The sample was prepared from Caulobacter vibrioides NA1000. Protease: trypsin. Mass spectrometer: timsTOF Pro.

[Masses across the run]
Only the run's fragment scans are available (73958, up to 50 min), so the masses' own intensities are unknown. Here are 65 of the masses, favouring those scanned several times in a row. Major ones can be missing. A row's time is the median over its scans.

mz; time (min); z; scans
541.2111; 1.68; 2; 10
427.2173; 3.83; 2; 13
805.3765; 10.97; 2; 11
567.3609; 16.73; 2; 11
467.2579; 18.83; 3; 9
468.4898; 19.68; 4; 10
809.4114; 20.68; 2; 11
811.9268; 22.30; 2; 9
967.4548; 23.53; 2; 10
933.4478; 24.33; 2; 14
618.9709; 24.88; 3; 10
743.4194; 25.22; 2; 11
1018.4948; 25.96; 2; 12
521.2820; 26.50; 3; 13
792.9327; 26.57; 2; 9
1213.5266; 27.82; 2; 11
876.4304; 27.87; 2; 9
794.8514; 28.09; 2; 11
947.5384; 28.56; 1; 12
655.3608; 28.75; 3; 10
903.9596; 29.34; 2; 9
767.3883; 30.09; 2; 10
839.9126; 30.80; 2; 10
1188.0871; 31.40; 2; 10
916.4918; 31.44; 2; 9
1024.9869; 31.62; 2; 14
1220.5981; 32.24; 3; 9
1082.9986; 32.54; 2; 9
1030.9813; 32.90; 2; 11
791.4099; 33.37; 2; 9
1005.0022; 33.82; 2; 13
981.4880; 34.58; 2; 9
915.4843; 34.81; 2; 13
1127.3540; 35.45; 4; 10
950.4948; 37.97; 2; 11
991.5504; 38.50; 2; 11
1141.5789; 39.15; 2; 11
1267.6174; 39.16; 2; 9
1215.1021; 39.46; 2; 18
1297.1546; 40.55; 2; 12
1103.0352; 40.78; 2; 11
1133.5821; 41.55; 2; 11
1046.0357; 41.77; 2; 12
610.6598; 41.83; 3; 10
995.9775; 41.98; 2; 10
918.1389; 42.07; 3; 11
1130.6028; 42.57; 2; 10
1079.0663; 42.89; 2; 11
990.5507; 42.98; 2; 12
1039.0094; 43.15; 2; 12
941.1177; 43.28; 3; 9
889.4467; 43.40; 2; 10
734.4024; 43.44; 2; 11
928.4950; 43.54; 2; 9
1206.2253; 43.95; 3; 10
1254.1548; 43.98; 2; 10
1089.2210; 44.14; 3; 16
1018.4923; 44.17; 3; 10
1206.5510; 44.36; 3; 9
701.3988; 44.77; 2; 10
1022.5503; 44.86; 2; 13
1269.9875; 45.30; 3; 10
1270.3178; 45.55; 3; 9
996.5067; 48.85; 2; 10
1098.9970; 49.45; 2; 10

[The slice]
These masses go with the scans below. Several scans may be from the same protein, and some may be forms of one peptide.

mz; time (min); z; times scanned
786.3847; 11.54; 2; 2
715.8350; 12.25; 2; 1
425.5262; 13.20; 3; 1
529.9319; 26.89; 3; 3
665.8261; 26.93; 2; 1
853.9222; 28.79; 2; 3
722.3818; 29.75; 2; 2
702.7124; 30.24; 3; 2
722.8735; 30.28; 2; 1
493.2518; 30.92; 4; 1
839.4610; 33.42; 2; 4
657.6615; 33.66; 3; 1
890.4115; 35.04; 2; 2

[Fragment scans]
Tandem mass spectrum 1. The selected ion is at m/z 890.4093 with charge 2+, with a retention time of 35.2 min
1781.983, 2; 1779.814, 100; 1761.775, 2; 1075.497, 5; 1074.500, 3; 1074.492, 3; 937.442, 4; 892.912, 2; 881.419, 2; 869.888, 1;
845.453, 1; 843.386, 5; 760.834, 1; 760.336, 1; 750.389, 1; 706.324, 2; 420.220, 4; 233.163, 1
Top candidate: FIGDC[+57.0215]LHGMSLEGTSR, fairly high
Source protein: Two-component response regulator (CCNA_02783, A0A0H3CD37)
Fragment ions: 233.163 = a2, 420.220 = y4, 706.324 = b6, 760.336 = y14(2+), 760.834 = y14(2+)+i, 843.386 = b7, 937.442 = y9, 1074.500 = y10, 1779.814 = prec

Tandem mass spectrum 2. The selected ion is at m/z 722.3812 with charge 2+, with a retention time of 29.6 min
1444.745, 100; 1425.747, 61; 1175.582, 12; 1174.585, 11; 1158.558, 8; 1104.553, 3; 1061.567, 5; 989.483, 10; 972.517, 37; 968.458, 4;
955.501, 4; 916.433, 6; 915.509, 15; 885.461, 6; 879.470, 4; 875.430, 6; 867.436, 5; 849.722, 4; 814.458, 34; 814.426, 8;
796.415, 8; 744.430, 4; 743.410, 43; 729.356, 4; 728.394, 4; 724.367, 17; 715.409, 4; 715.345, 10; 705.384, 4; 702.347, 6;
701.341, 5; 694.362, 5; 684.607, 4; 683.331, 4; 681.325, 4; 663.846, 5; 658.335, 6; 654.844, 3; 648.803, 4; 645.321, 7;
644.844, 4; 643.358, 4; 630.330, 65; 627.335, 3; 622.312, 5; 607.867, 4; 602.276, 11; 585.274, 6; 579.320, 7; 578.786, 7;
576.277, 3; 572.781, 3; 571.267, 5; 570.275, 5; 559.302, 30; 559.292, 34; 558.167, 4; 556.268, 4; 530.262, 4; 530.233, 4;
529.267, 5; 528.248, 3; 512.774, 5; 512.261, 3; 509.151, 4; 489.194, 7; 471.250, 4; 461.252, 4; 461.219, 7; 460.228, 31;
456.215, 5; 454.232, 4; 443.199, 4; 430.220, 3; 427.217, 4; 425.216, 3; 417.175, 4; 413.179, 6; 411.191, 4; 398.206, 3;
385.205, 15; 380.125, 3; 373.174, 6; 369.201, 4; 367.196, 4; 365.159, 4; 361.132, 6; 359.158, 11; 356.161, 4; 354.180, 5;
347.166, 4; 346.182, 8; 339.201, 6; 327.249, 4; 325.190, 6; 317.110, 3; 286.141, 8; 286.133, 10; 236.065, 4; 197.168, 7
Top candidate: VGIDSGTALAVNNGR, high
Source protein: Two-component response regulator (CCNA_02783, A0A0H3CD37)
Fragment ions: 286.141 = GID internal, 346.182 = y3, 361.132 = DSGT internal, 367.196 = b4-H2O, 385.205 = b4, 443.199 = y4-NH3, 454.232 = b5-H2O, 460.228 = y4, 529.267 = b6, 559.292 = y5, 578.786 = y12-H2O(2+), 630.330 = y6, 663.846 = y14-H2O(2+), 683.331 = b8-H2O, 701.341 = b8, 743.410 = y7, 796.415 = b9-H2O, 814.426 = b9, 814.458 = y8, 885.461 = b10, 915.509 = y9, 955.501 = y10-NH3, 972.517 = y10, 1174.585 = y12, 1175.582 = y12+i

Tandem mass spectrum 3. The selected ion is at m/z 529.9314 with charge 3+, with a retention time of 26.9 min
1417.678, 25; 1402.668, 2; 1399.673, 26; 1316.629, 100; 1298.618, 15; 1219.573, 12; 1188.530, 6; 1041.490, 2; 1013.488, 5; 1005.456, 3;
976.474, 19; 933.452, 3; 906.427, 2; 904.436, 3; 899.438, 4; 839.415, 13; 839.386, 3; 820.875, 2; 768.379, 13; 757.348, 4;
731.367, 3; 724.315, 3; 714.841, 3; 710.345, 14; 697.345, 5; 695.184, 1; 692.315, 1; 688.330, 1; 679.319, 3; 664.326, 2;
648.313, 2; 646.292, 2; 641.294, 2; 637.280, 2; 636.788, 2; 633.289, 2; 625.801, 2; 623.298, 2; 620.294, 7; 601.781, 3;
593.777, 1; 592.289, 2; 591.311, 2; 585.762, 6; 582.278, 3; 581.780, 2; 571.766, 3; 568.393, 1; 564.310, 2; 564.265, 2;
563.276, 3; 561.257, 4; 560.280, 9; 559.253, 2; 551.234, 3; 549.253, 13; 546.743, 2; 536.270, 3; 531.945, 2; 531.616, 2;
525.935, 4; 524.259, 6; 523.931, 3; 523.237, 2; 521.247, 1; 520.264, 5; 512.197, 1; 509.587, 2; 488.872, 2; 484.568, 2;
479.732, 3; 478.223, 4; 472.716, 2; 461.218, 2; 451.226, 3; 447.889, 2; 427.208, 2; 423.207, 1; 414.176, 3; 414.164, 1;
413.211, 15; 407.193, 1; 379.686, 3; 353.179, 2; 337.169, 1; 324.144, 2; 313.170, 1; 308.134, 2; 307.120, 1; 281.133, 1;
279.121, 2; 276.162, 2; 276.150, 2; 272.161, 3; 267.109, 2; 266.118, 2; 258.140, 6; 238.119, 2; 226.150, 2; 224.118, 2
Top candidate: GLTPGWHAAHFHEK, high
Source protein: Superoxide dismutase [Cu-Zn] (sodC, P20379)
Fragment ions: 267.109 = HE internal, 272.161 = b3, 324.144 = WH internal, 413.211 = y3, 414.176 = FHE internal, 427.208 = AAHF internal, 479.732 = y8-H2O(2+), 523.931 = prec-H2O(3+), 524.259 = prec-NH3(3+), 549.253 = PGWHA internal, 551.234 = HFHE internal, 560.280 = y4, 581.780 = y9(2+), 582.278 = y9(2+)+i, 601.781 = y10-NH3(2+), 620.294 = PGWHAA internal, 697.345 = y5, 731.367 = b7-H2O, 768.379 = y6, 839.415 = y7, 976.474 = y8, 1219.573 = y10, 1298.618 = y11-H2O, 1316.629 = y11, 1399.673 = y12-H2O, 1417.678 = y12

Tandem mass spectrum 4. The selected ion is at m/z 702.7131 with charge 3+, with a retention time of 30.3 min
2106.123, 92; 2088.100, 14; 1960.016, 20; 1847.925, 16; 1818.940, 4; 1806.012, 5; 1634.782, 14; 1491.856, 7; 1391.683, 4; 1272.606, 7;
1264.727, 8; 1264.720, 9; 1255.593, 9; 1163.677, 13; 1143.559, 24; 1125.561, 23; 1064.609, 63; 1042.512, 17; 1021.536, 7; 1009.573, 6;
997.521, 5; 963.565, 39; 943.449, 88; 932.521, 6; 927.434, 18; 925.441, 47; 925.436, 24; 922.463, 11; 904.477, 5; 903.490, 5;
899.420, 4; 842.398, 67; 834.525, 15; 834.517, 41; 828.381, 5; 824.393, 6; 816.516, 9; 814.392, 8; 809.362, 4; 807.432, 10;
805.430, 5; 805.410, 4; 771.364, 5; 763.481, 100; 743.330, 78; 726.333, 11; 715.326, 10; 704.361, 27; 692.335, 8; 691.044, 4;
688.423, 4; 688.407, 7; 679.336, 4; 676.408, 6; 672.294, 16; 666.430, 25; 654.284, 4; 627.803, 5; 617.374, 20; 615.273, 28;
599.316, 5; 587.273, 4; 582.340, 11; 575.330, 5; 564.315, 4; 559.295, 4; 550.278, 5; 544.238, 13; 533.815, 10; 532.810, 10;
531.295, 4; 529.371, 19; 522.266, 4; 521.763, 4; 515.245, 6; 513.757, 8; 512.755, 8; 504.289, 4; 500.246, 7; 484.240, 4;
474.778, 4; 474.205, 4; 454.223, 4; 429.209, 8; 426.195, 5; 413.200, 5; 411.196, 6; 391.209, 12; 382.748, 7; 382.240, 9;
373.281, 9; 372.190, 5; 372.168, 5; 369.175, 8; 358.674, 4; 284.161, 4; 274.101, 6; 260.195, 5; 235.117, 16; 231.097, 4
Top candidate: AGDGKDAGAVTVTEAPHGVLLK, high
Source protein: Superoxide dismutase [Cu-Zn] (sodC, P20379)
Fragment ions: 231.097 = TE internal, 235.117 = PH internal, 260.195 = y2, 372.168 = b9(2+), 372.190 = GKDA internal, 373.281 = y3, 382.240 = y7(2+), 391.209 = PHGV internal, 411.196 = b5-H2O, 429.209 = b5, 504.289 = PHGVL internal, 512.755 = b12-H2O(2+), 521.763 = b12(2+), 522.266 = b12(2+)+i, 529.371 = y5, 532.810 = y10(2+), 544.238 = b6, 582.340 = y11(2+), 615.273 = b7, 617.374 = PHGVLL internal, 627.803 = b14-H2O(2+), 654.284 = b8-H2O, 666.430 = y6, 672.294 = b8, 743.330 = b9, 763.481 = y7, 824.393 = b10-H2O, 834.517 = y8, 842.398 = b10, 925.436 = b11-H2O, 943.449 = b11, 963.565 = y9, 1042.512 = b12, 1064.609 = y10, 1125.561 = b13-H2O, 1143.559 = b13, 1163.677 = y11, 1255.593 = b14-NH3, 1264.727 = y12, 1272.606 = b14, 1491.856 = y15, 1634.782 = b18, 1806.012 = y18, 1960.016 = b21, 2106.123 = prec

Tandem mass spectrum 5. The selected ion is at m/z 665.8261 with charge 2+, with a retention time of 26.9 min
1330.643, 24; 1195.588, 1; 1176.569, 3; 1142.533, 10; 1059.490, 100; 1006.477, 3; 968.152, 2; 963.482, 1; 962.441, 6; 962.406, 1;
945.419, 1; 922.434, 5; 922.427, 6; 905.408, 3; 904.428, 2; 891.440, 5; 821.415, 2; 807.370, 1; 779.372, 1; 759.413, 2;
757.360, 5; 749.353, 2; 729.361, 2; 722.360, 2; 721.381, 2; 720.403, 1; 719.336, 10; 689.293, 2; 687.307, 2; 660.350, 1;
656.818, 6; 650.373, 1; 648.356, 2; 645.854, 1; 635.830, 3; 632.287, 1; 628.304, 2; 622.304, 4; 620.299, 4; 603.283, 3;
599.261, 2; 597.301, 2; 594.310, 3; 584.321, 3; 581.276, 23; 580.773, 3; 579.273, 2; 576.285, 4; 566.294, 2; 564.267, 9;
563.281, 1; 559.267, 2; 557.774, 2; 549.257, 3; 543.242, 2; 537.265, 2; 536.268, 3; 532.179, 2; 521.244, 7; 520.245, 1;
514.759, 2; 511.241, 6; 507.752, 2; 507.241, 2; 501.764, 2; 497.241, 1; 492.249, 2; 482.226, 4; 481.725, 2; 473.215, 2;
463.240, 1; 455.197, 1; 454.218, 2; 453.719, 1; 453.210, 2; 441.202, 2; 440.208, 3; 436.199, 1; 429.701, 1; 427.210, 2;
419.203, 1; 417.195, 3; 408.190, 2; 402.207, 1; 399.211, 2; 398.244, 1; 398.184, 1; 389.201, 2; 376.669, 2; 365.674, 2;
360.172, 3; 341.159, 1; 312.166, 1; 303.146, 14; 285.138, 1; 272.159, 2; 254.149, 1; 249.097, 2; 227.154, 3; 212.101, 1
Against scan 3, the neutral mass is about 257.13 Da lighter. Recurring here: that scan's b3. Moved by the same mass, divided by the ion's charge: that scan's y4 to 303.146 (y2 here), y5 to 440.208 (y3 here), y6 to 511.241 (y4 here), y8 to 719.336 (y6 here), y9(2+) to 453.210 (y7(2+) here).
Top candidate: GLTPGWHAAHFH, high
Source protein: Superoxide dismutase [Cu-Zn] (sodC, P20379)
Fragment ions: 254.149 = b3-H2O, 272.159 = b3, 303.146 = y2, 341.159 = PGW internal, 360.172 = y6(2+), 427.210 = AAHF internal, 440.208 = y3, 453.210 = y7(2+), 481.725 = y8(2+), 511.241 = y4, 514.759 = b10(2+), 549.257 = PGWHA internal, 580.773 = y10(2+), 594.310 = b6-H2O, 628.304 = y11-H2O(2+), 656.818 = prec-H2O(2+), 719.336 = y6, 891.440 = b9, 905.408 = y7, 962.441 = y8, 1059.490 = y9, 1142.533 = y10-H2O, 1330.643 = prec

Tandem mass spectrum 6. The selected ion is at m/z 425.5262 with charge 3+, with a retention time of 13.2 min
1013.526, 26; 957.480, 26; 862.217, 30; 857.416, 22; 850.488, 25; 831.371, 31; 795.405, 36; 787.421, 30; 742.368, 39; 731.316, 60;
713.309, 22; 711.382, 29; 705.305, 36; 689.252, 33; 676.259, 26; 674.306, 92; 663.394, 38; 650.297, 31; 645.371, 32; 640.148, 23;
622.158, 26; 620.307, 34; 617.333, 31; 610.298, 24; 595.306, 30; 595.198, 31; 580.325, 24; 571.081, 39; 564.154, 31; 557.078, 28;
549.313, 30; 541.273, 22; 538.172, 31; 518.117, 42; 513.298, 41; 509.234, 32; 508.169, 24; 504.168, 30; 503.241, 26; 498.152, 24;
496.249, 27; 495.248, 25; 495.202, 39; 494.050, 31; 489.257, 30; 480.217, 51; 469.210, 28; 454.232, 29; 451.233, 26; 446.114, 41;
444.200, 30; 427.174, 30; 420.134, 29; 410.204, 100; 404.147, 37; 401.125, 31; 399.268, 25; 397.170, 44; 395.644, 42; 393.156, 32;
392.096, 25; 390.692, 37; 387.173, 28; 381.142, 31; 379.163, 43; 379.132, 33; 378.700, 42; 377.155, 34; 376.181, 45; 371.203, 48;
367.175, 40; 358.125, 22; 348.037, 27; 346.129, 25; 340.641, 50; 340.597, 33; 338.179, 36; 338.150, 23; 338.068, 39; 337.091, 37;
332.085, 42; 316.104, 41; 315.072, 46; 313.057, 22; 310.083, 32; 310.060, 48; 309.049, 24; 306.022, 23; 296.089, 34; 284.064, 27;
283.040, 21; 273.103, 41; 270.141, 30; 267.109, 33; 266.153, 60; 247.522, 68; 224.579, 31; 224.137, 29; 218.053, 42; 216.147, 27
Top candidate: VTDVEGETC[+57.0215]HK, fairly high
Source protein: Two-component response regulator (CCNA_02783, A0A0H3CD37)
Fragment ions: 427.174 = y3-NH3, 444.200 = y3, 480.217 = y8(2+), 674.306 = y5, 713.309 = y6-H2O, 731.316 = y6, 831.371 = b8

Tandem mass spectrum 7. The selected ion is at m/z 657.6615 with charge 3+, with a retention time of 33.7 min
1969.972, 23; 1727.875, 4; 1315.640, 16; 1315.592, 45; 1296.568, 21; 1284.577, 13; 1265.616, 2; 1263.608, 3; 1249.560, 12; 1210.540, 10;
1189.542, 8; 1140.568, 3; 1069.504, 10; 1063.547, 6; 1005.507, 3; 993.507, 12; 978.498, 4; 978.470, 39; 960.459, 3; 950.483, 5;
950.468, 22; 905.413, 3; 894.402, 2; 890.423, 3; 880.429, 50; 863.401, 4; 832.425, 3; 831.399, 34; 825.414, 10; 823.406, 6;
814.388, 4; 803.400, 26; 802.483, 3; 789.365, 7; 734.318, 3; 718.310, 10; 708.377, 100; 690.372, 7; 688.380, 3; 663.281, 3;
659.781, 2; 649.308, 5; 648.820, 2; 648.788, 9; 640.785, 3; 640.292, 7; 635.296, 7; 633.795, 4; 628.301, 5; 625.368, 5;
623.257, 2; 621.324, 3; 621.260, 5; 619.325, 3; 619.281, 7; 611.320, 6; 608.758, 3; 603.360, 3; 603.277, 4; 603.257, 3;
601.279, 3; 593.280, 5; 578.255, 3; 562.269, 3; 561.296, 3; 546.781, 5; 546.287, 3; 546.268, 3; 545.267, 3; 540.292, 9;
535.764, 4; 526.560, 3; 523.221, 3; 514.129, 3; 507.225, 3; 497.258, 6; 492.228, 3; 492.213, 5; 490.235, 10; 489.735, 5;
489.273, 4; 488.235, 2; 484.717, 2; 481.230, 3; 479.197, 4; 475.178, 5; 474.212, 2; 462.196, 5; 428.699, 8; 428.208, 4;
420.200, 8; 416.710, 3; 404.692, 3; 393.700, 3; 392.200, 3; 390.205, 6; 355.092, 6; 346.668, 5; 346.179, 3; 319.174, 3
Top candidate: N[+0.9840]GYREPLFLGDPANHAAK, fairly high
Source protein: Two-component response regulator (CCNA_02783, A0A0H3CD37)
Fragment ions: 346.179 = y7-NH3(2+), 420.200 = PANH internal, 474.212 = b4-H2O, 481.230 = b8-NH3(2+), 489.735 = b8(2+), 492.213 = b4, 497.258 = y10(2+), 540.292 = y5, 546.268 = YREP internal, 546.287 = b9(2+), 562.269 = y11-NH3(2+), 603.257 = b5-H2O, 611.320 = y6, 621.260 = b5, 708.377 = y7, 718.310 = b6, 803.400 = a7, 814.388 = b7-NH3, 823.406 = y8, 831.399 = b7, 863.401 = y9-NH3, 880.429 = y9, 950.468 = a8, 960.459 = b8-H2O, 978.470 = b8, 993.507 = y10, 1140.568 = y11, 1263.608 = b11

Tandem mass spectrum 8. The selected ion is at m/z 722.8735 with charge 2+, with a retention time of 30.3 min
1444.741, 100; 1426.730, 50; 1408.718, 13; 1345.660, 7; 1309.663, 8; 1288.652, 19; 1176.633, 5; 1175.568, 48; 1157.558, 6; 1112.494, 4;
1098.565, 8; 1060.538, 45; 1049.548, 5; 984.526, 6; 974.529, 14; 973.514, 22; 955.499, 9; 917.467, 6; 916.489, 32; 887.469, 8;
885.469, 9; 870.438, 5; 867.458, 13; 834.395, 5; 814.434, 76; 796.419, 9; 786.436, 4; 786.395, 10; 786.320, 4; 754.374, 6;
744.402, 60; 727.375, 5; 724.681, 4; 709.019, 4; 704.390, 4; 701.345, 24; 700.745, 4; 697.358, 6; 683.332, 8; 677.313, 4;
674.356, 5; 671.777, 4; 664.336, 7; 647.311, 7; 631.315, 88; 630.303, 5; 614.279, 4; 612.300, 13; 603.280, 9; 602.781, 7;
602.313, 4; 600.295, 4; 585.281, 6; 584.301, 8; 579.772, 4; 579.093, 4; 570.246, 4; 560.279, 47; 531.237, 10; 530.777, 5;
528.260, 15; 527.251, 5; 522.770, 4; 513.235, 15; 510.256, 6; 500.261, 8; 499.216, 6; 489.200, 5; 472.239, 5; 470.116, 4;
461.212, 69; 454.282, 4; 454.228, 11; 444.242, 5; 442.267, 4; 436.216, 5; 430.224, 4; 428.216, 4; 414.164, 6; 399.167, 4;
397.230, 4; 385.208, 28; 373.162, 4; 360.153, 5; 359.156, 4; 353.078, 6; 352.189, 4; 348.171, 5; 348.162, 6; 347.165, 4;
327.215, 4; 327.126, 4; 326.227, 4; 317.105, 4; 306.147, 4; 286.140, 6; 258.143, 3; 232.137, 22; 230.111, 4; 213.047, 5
Relative to scan 2, this peptide measures about 0.98 Da heavier. Shared peaks include that scan's b4, b8, b9 and b10. Moved by the same mass: scan 2's y3 to 347.165, y4 to 461.212, y5 to 560.279, y6 to 631.315, y7 to 744.402.
Top candidate: VGIDSGTALAVNN[+0.9840]GR, high
Source protein: Two-component response regulator (CCNA_02783, A0A0H3CD37)
Fragment ions: 232.137 = y2, 286.140 = GID internal, 347.165 = y3, 385.208 = b4, 454.228 = b5-H2O, 461.212 = y4, 472.239 = b5, 530.777 = y11(2+), 560.279 = y5, 579.772 = y12-NH3(2+), 602.313 = a7, 612.300 = b7-H2O, 614.279 = y6-NH3, 630.303 = b7, 631.315 = y6, 664.336 = y14-H2O(2+), 683.332 = b8-H2O, 701.345 = b8, 727.375 = y7-NH3, 744.402 = y7, 786.436 = a9, 796.419 = b9-H2O, 814.434 = b9, 867.458 = b10-H2O, 885.469 = b10, 916.489 = y9, 955.499 = y10-H2O, 973.514 = y10, 984.526 = b11, 1060.538 = y11, 1098.565 = b12, 1157.558 = y12-H2O, 1175.568 = y12, 1288.652 = y13, 1345.660 = y14, 1444.741 = prec

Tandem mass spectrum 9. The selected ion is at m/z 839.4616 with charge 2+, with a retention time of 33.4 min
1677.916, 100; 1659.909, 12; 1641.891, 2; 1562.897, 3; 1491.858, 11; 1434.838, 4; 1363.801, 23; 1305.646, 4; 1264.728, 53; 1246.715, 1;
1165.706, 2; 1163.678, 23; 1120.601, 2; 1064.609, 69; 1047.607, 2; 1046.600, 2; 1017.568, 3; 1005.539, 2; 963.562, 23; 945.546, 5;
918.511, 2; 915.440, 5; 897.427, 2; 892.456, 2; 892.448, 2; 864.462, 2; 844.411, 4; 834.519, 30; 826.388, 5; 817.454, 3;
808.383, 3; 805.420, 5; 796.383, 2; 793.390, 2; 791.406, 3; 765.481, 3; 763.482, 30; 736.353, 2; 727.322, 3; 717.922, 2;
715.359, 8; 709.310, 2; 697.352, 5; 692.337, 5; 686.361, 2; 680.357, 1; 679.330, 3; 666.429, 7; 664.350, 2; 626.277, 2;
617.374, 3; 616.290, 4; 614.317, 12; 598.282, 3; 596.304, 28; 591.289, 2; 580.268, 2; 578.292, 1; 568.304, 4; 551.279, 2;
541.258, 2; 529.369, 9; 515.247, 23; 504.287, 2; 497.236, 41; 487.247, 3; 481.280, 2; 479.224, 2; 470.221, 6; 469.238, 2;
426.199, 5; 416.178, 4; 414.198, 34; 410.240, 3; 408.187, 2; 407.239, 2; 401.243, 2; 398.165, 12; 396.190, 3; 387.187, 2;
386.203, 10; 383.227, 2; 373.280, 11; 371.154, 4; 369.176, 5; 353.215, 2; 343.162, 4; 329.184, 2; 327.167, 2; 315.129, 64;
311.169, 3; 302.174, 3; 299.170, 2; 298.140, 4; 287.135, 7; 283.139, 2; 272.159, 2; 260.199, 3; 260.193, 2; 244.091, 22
Against scan 4, this peptide measures about 428.21 Da lighter. Recurring here: that scan's y6, y7, y8, y9, y10, y11, y12 and y15. Moved by the same mass: scan 4's b8 to 244.091 (b3 here), b9 to 315.129 (b4 here), b10 to 414.198 (b5 here), b11 to 515.247 (b6 here), b12 to 614.317 (b7 here).
Top candidate: DAGAVTVTEAPHGVLLK, high
Source protein: Superoxide dismutase [Cu-Zn] (sodC, P20379)
Fragment ions: 244.091 = b3, 260.199 = y2, 272.159 = AVT internal, 287.135 = a4, 298.140 = EAP internal, 299.170 = AGAV internal, 302.174 = TVT internal, 315.129 = b4, 329.184 = GAVT internal, 373.280 = y3, 386.203 = a5, 396.190 = b5-H2O, 407.239 = HGVL internal, 414.198 = b5, 487.247 = a6, 497.236 = b6-H2O, 515.247 = b6, 529.369 = y5, 596.304 = b7-H2O, 614.317 = b7, 617.374 = PHGVLL internal, 666.429 = y6, 697.352 = b8-H2O, 715.359 = b8, 717.922 = y14(2+), 763.482 = y7, 826.388 = b9-H2O, 834.519 = y8, 844.411 = b9, 897.427 = b10-H2O, 915.440 = b10, 945.546 = y9-H2O, 963.562 = y9, 1046.600 = y10-H2O, 1047.607 = y10-H2O+i, 1064.609 = y10, 1163.678 = y11, 1246.715 = y12-H2O, 1264.728 = y12, 1305.646 = b14, 1363.801 = y13, 1434.838 = y14, 1491.858 = y15, 1562.897 = y16, 1677.916 = prec

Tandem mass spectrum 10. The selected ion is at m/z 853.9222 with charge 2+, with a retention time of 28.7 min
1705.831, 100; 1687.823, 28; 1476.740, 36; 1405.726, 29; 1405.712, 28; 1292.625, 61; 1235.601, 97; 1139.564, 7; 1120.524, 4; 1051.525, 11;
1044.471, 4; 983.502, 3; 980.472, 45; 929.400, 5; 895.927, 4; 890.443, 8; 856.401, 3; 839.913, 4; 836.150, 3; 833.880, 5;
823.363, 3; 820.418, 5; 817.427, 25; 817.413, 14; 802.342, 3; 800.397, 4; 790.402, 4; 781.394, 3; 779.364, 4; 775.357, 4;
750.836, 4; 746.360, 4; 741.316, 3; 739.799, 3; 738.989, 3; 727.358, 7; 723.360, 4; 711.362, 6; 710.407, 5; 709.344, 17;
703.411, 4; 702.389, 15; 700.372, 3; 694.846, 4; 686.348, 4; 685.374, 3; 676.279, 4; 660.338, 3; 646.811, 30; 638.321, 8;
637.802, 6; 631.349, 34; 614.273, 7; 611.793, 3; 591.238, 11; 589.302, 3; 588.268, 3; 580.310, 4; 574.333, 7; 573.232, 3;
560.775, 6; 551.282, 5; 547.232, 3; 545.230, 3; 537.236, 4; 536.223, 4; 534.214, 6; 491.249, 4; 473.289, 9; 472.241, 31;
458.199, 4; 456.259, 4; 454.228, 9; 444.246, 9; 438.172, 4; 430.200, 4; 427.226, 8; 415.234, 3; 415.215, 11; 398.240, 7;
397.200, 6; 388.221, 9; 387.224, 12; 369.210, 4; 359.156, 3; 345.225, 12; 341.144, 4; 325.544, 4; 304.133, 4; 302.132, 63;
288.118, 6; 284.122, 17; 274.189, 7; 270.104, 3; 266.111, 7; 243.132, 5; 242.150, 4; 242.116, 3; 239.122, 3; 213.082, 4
Top candidate: ETAIGPSAYDAGTQAVR, high
Source protein: Two-component response regulator (CCNA_02783, A0A0H3CD37)
Fragment ions: 242.116 = GPS internal, 242.150 = AIG internal, 274.189 = y2, 284.122 = b3-H2O, 302.132 = b3, 345.225 = y3, 387.224 = a4, 415.215 = b4, 444.246 = a5, 454.228 = b5-H2O, 456.259 = y4-NH3, 472.241 = b5, 473.289 = y4, 551.282 = b6-H2O, 560.775 = y11-H2O(2+), 574.333 = y5, 631.349 = y6, 637.802 = y13-H2O(2+), 638.321 = b7-H2O, 646.811 = y13(2+), 685.374 = y7-NH3, 694.846 = y14-NH3(2+), 702.389 = y7, 709.344 = b8-H2O, 727.358 = b8, 800.397 = y8-NH3, 817.413 = y8, 890.443 = b9, 980.472 = y9, 1051.525 = y10, 1120.524 = y11-H2O, 1235.601 = y12, 1292.625 = y13, 1405.712 = y14, 1476.740 = y15

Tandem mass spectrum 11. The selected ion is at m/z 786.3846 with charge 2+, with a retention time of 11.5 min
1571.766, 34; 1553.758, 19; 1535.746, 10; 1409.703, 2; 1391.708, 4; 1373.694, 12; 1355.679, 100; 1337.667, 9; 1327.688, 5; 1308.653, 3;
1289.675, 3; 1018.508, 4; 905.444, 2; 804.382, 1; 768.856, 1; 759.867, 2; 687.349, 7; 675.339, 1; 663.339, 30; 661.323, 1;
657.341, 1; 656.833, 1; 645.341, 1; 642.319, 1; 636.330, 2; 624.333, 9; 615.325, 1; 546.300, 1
Top candidate: none found

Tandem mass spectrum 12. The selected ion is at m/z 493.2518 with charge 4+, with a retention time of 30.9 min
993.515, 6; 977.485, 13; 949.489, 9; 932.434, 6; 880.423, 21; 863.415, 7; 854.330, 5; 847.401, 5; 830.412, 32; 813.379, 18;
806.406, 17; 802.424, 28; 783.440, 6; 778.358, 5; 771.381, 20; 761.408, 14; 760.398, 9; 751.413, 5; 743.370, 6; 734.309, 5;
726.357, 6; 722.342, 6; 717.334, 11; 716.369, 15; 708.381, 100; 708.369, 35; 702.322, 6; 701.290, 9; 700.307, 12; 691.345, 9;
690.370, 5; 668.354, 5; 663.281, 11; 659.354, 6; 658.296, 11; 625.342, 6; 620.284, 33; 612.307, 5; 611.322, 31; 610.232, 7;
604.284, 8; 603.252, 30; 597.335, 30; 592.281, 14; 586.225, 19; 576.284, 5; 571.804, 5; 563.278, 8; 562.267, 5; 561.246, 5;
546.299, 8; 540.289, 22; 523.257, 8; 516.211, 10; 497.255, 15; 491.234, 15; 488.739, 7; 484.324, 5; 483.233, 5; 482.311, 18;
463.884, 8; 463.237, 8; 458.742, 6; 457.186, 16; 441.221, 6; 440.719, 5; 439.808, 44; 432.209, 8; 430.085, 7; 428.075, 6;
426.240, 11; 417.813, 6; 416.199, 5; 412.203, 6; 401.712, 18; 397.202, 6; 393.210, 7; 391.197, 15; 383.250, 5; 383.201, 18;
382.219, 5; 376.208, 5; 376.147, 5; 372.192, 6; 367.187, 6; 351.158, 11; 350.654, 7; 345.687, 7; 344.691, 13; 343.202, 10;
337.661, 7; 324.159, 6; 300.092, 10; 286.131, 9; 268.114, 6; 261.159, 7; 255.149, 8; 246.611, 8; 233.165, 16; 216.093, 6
Compared with scan 7, this peptide measures about 0.98 Da lighter. The peaks in common include scan 7's y5, y6, y7, y9, y10 and y10(2+). Shifted by that mass: scan 7's b4 to 491.234, b5 to 620.284, b6 to 717.334, b7 to 830.412, b8 to 977.485.
Top candidate: NGYREPLFLGDPANHAAK, high
Source protein: Two-component response regulator (CCNA_02783, A0A0H3CD37)
Fragment ions: 350.654 = b6-NH3(2+), 383.201 = REP internal, 412.203 = y8(2+), 426.240 = y4, 432.209 = y9-NH3(2+), 440.719 = y9(2+), 463.237 = a4, 488.739 = y10-NH3(2+), 491.234 = b4, 497.255 = y10(2+), 523.257 = y5-NH3, 540.289 = y5, 592.281 = a5, 603.252 = b5-NH3, 611.322 = y6, 620.284 = b5, 691.345 = y7-NH3, 700.307 = b6-NH3, 708.381 = y7, 717.334 = b6, 802.424 = a7, 813.379 = b7-NH3, 830.412 = b7, 863.415 = y9-NH3, 880.423 = y9, 949.489 = a8, 977.485 = b8, 993.515 = y10

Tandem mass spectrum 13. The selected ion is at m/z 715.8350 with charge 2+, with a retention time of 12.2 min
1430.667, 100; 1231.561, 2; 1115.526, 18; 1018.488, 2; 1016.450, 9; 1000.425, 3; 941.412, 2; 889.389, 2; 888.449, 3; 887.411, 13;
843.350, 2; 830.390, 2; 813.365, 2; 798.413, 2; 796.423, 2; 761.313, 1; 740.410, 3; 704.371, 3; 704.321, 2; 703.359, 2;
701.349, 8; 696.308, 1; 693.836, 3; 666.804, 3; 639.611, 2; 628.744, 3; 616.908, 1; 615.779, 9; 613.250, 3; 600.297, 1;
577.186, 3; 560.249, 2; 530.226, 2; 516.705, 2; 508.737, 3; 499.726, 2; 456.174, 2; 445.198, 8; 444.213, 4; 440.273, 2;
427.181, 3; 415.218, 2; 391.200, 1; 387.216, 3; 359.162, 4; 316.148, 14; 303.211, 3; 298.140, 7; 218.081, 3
Compared with scan 6, this peptide measures about 156.10 Da heavier. Shifted by that mass: scan 6's y3 to 600.297 (y4 here), y5 to 830.390 (y6 here), y6 to 887.411 (y7 here).
Top candidate: VTDVEGETC[+57.0215]HKR, high
Source protein: Two-component response regulator (CCNA_02783, A0A0H3CD37)
Fragment ions: 298.140 = b3-H2O, 303.211 = y2, 316.148 = b3, 415.218 = b4, 440.273 = y3, 444.213 = y7(2+), 499.726 = y8-H2O(2+), 508.737 = y8(2+), 600.297 = y4, 615.779 = y10(2+), 701.349 = y5, 813.365 = b8-H2O, 830.390 = y6, 887.411 = y7, 1016.450 = y8, 1115.526 = y9, 1430.667 = prec

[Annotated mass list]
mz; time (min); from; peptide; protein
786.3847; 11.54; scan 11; unlabelled; -
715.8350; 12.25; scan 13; VTDVEGETC[+57.0215]HKR; Two-component response regulator (A0A0H3CD37)
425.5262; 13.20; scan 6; VTDVEGETC[+57.0215]HK; Two-component response regulator (A0A0H3CD37)
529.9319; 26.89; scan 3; GLTPGWHAAHFHEK; sodC
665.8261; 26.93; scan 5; GLTPGWHAAHFH; sodC
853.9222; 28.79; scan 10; ETAIGPSAYDAGTQAVR; Two-component response regulator (A0A0H3CD37)
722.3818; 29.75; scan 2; VGIDSGTALAVNNGR; Two-component response regulator (A0A0H3CD37)
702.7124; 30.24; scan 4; AGDGKDAGAVTVTEAPHGVLLK; sodC
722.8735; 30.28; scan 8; VGIDSGTALAVNN[+0.9840]GR; Two-component response regulator (A0A0H3CD37)
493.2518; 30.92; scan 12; NGYREPLFLGDPANHAAK; Two-component response regulator (A0A0H3CD37)
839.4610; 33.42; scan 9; DAGAVTVTEAPHGVLLK; sodC
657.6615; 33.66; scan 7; N[+0.9840]GYREPLFLGDPANHAAK; Two-component response regulator (A0A0H3CD37)
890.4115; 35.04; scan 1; FIGDC[+57.0215]LHGMSLEGTSR; Two-component response regulator (A0A0H3CD37)

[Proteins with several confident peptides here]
- Scans 1, 2, 6, 7, 8, 10, 12 and 13: 6 peptides of Two-component response regulator (CCNA_02783, A0A0H3CD37). These scans cover residues 64-75, 154-186, 334-349 and 433-449 of its 508 residues.
- Scans 3, 4, 5 and 9: 4 peptides of Superoxide dismutase [Cu-Zn] (sodC, P20379). These scans cover residues 33-54 and 59-72 of its 174 residues.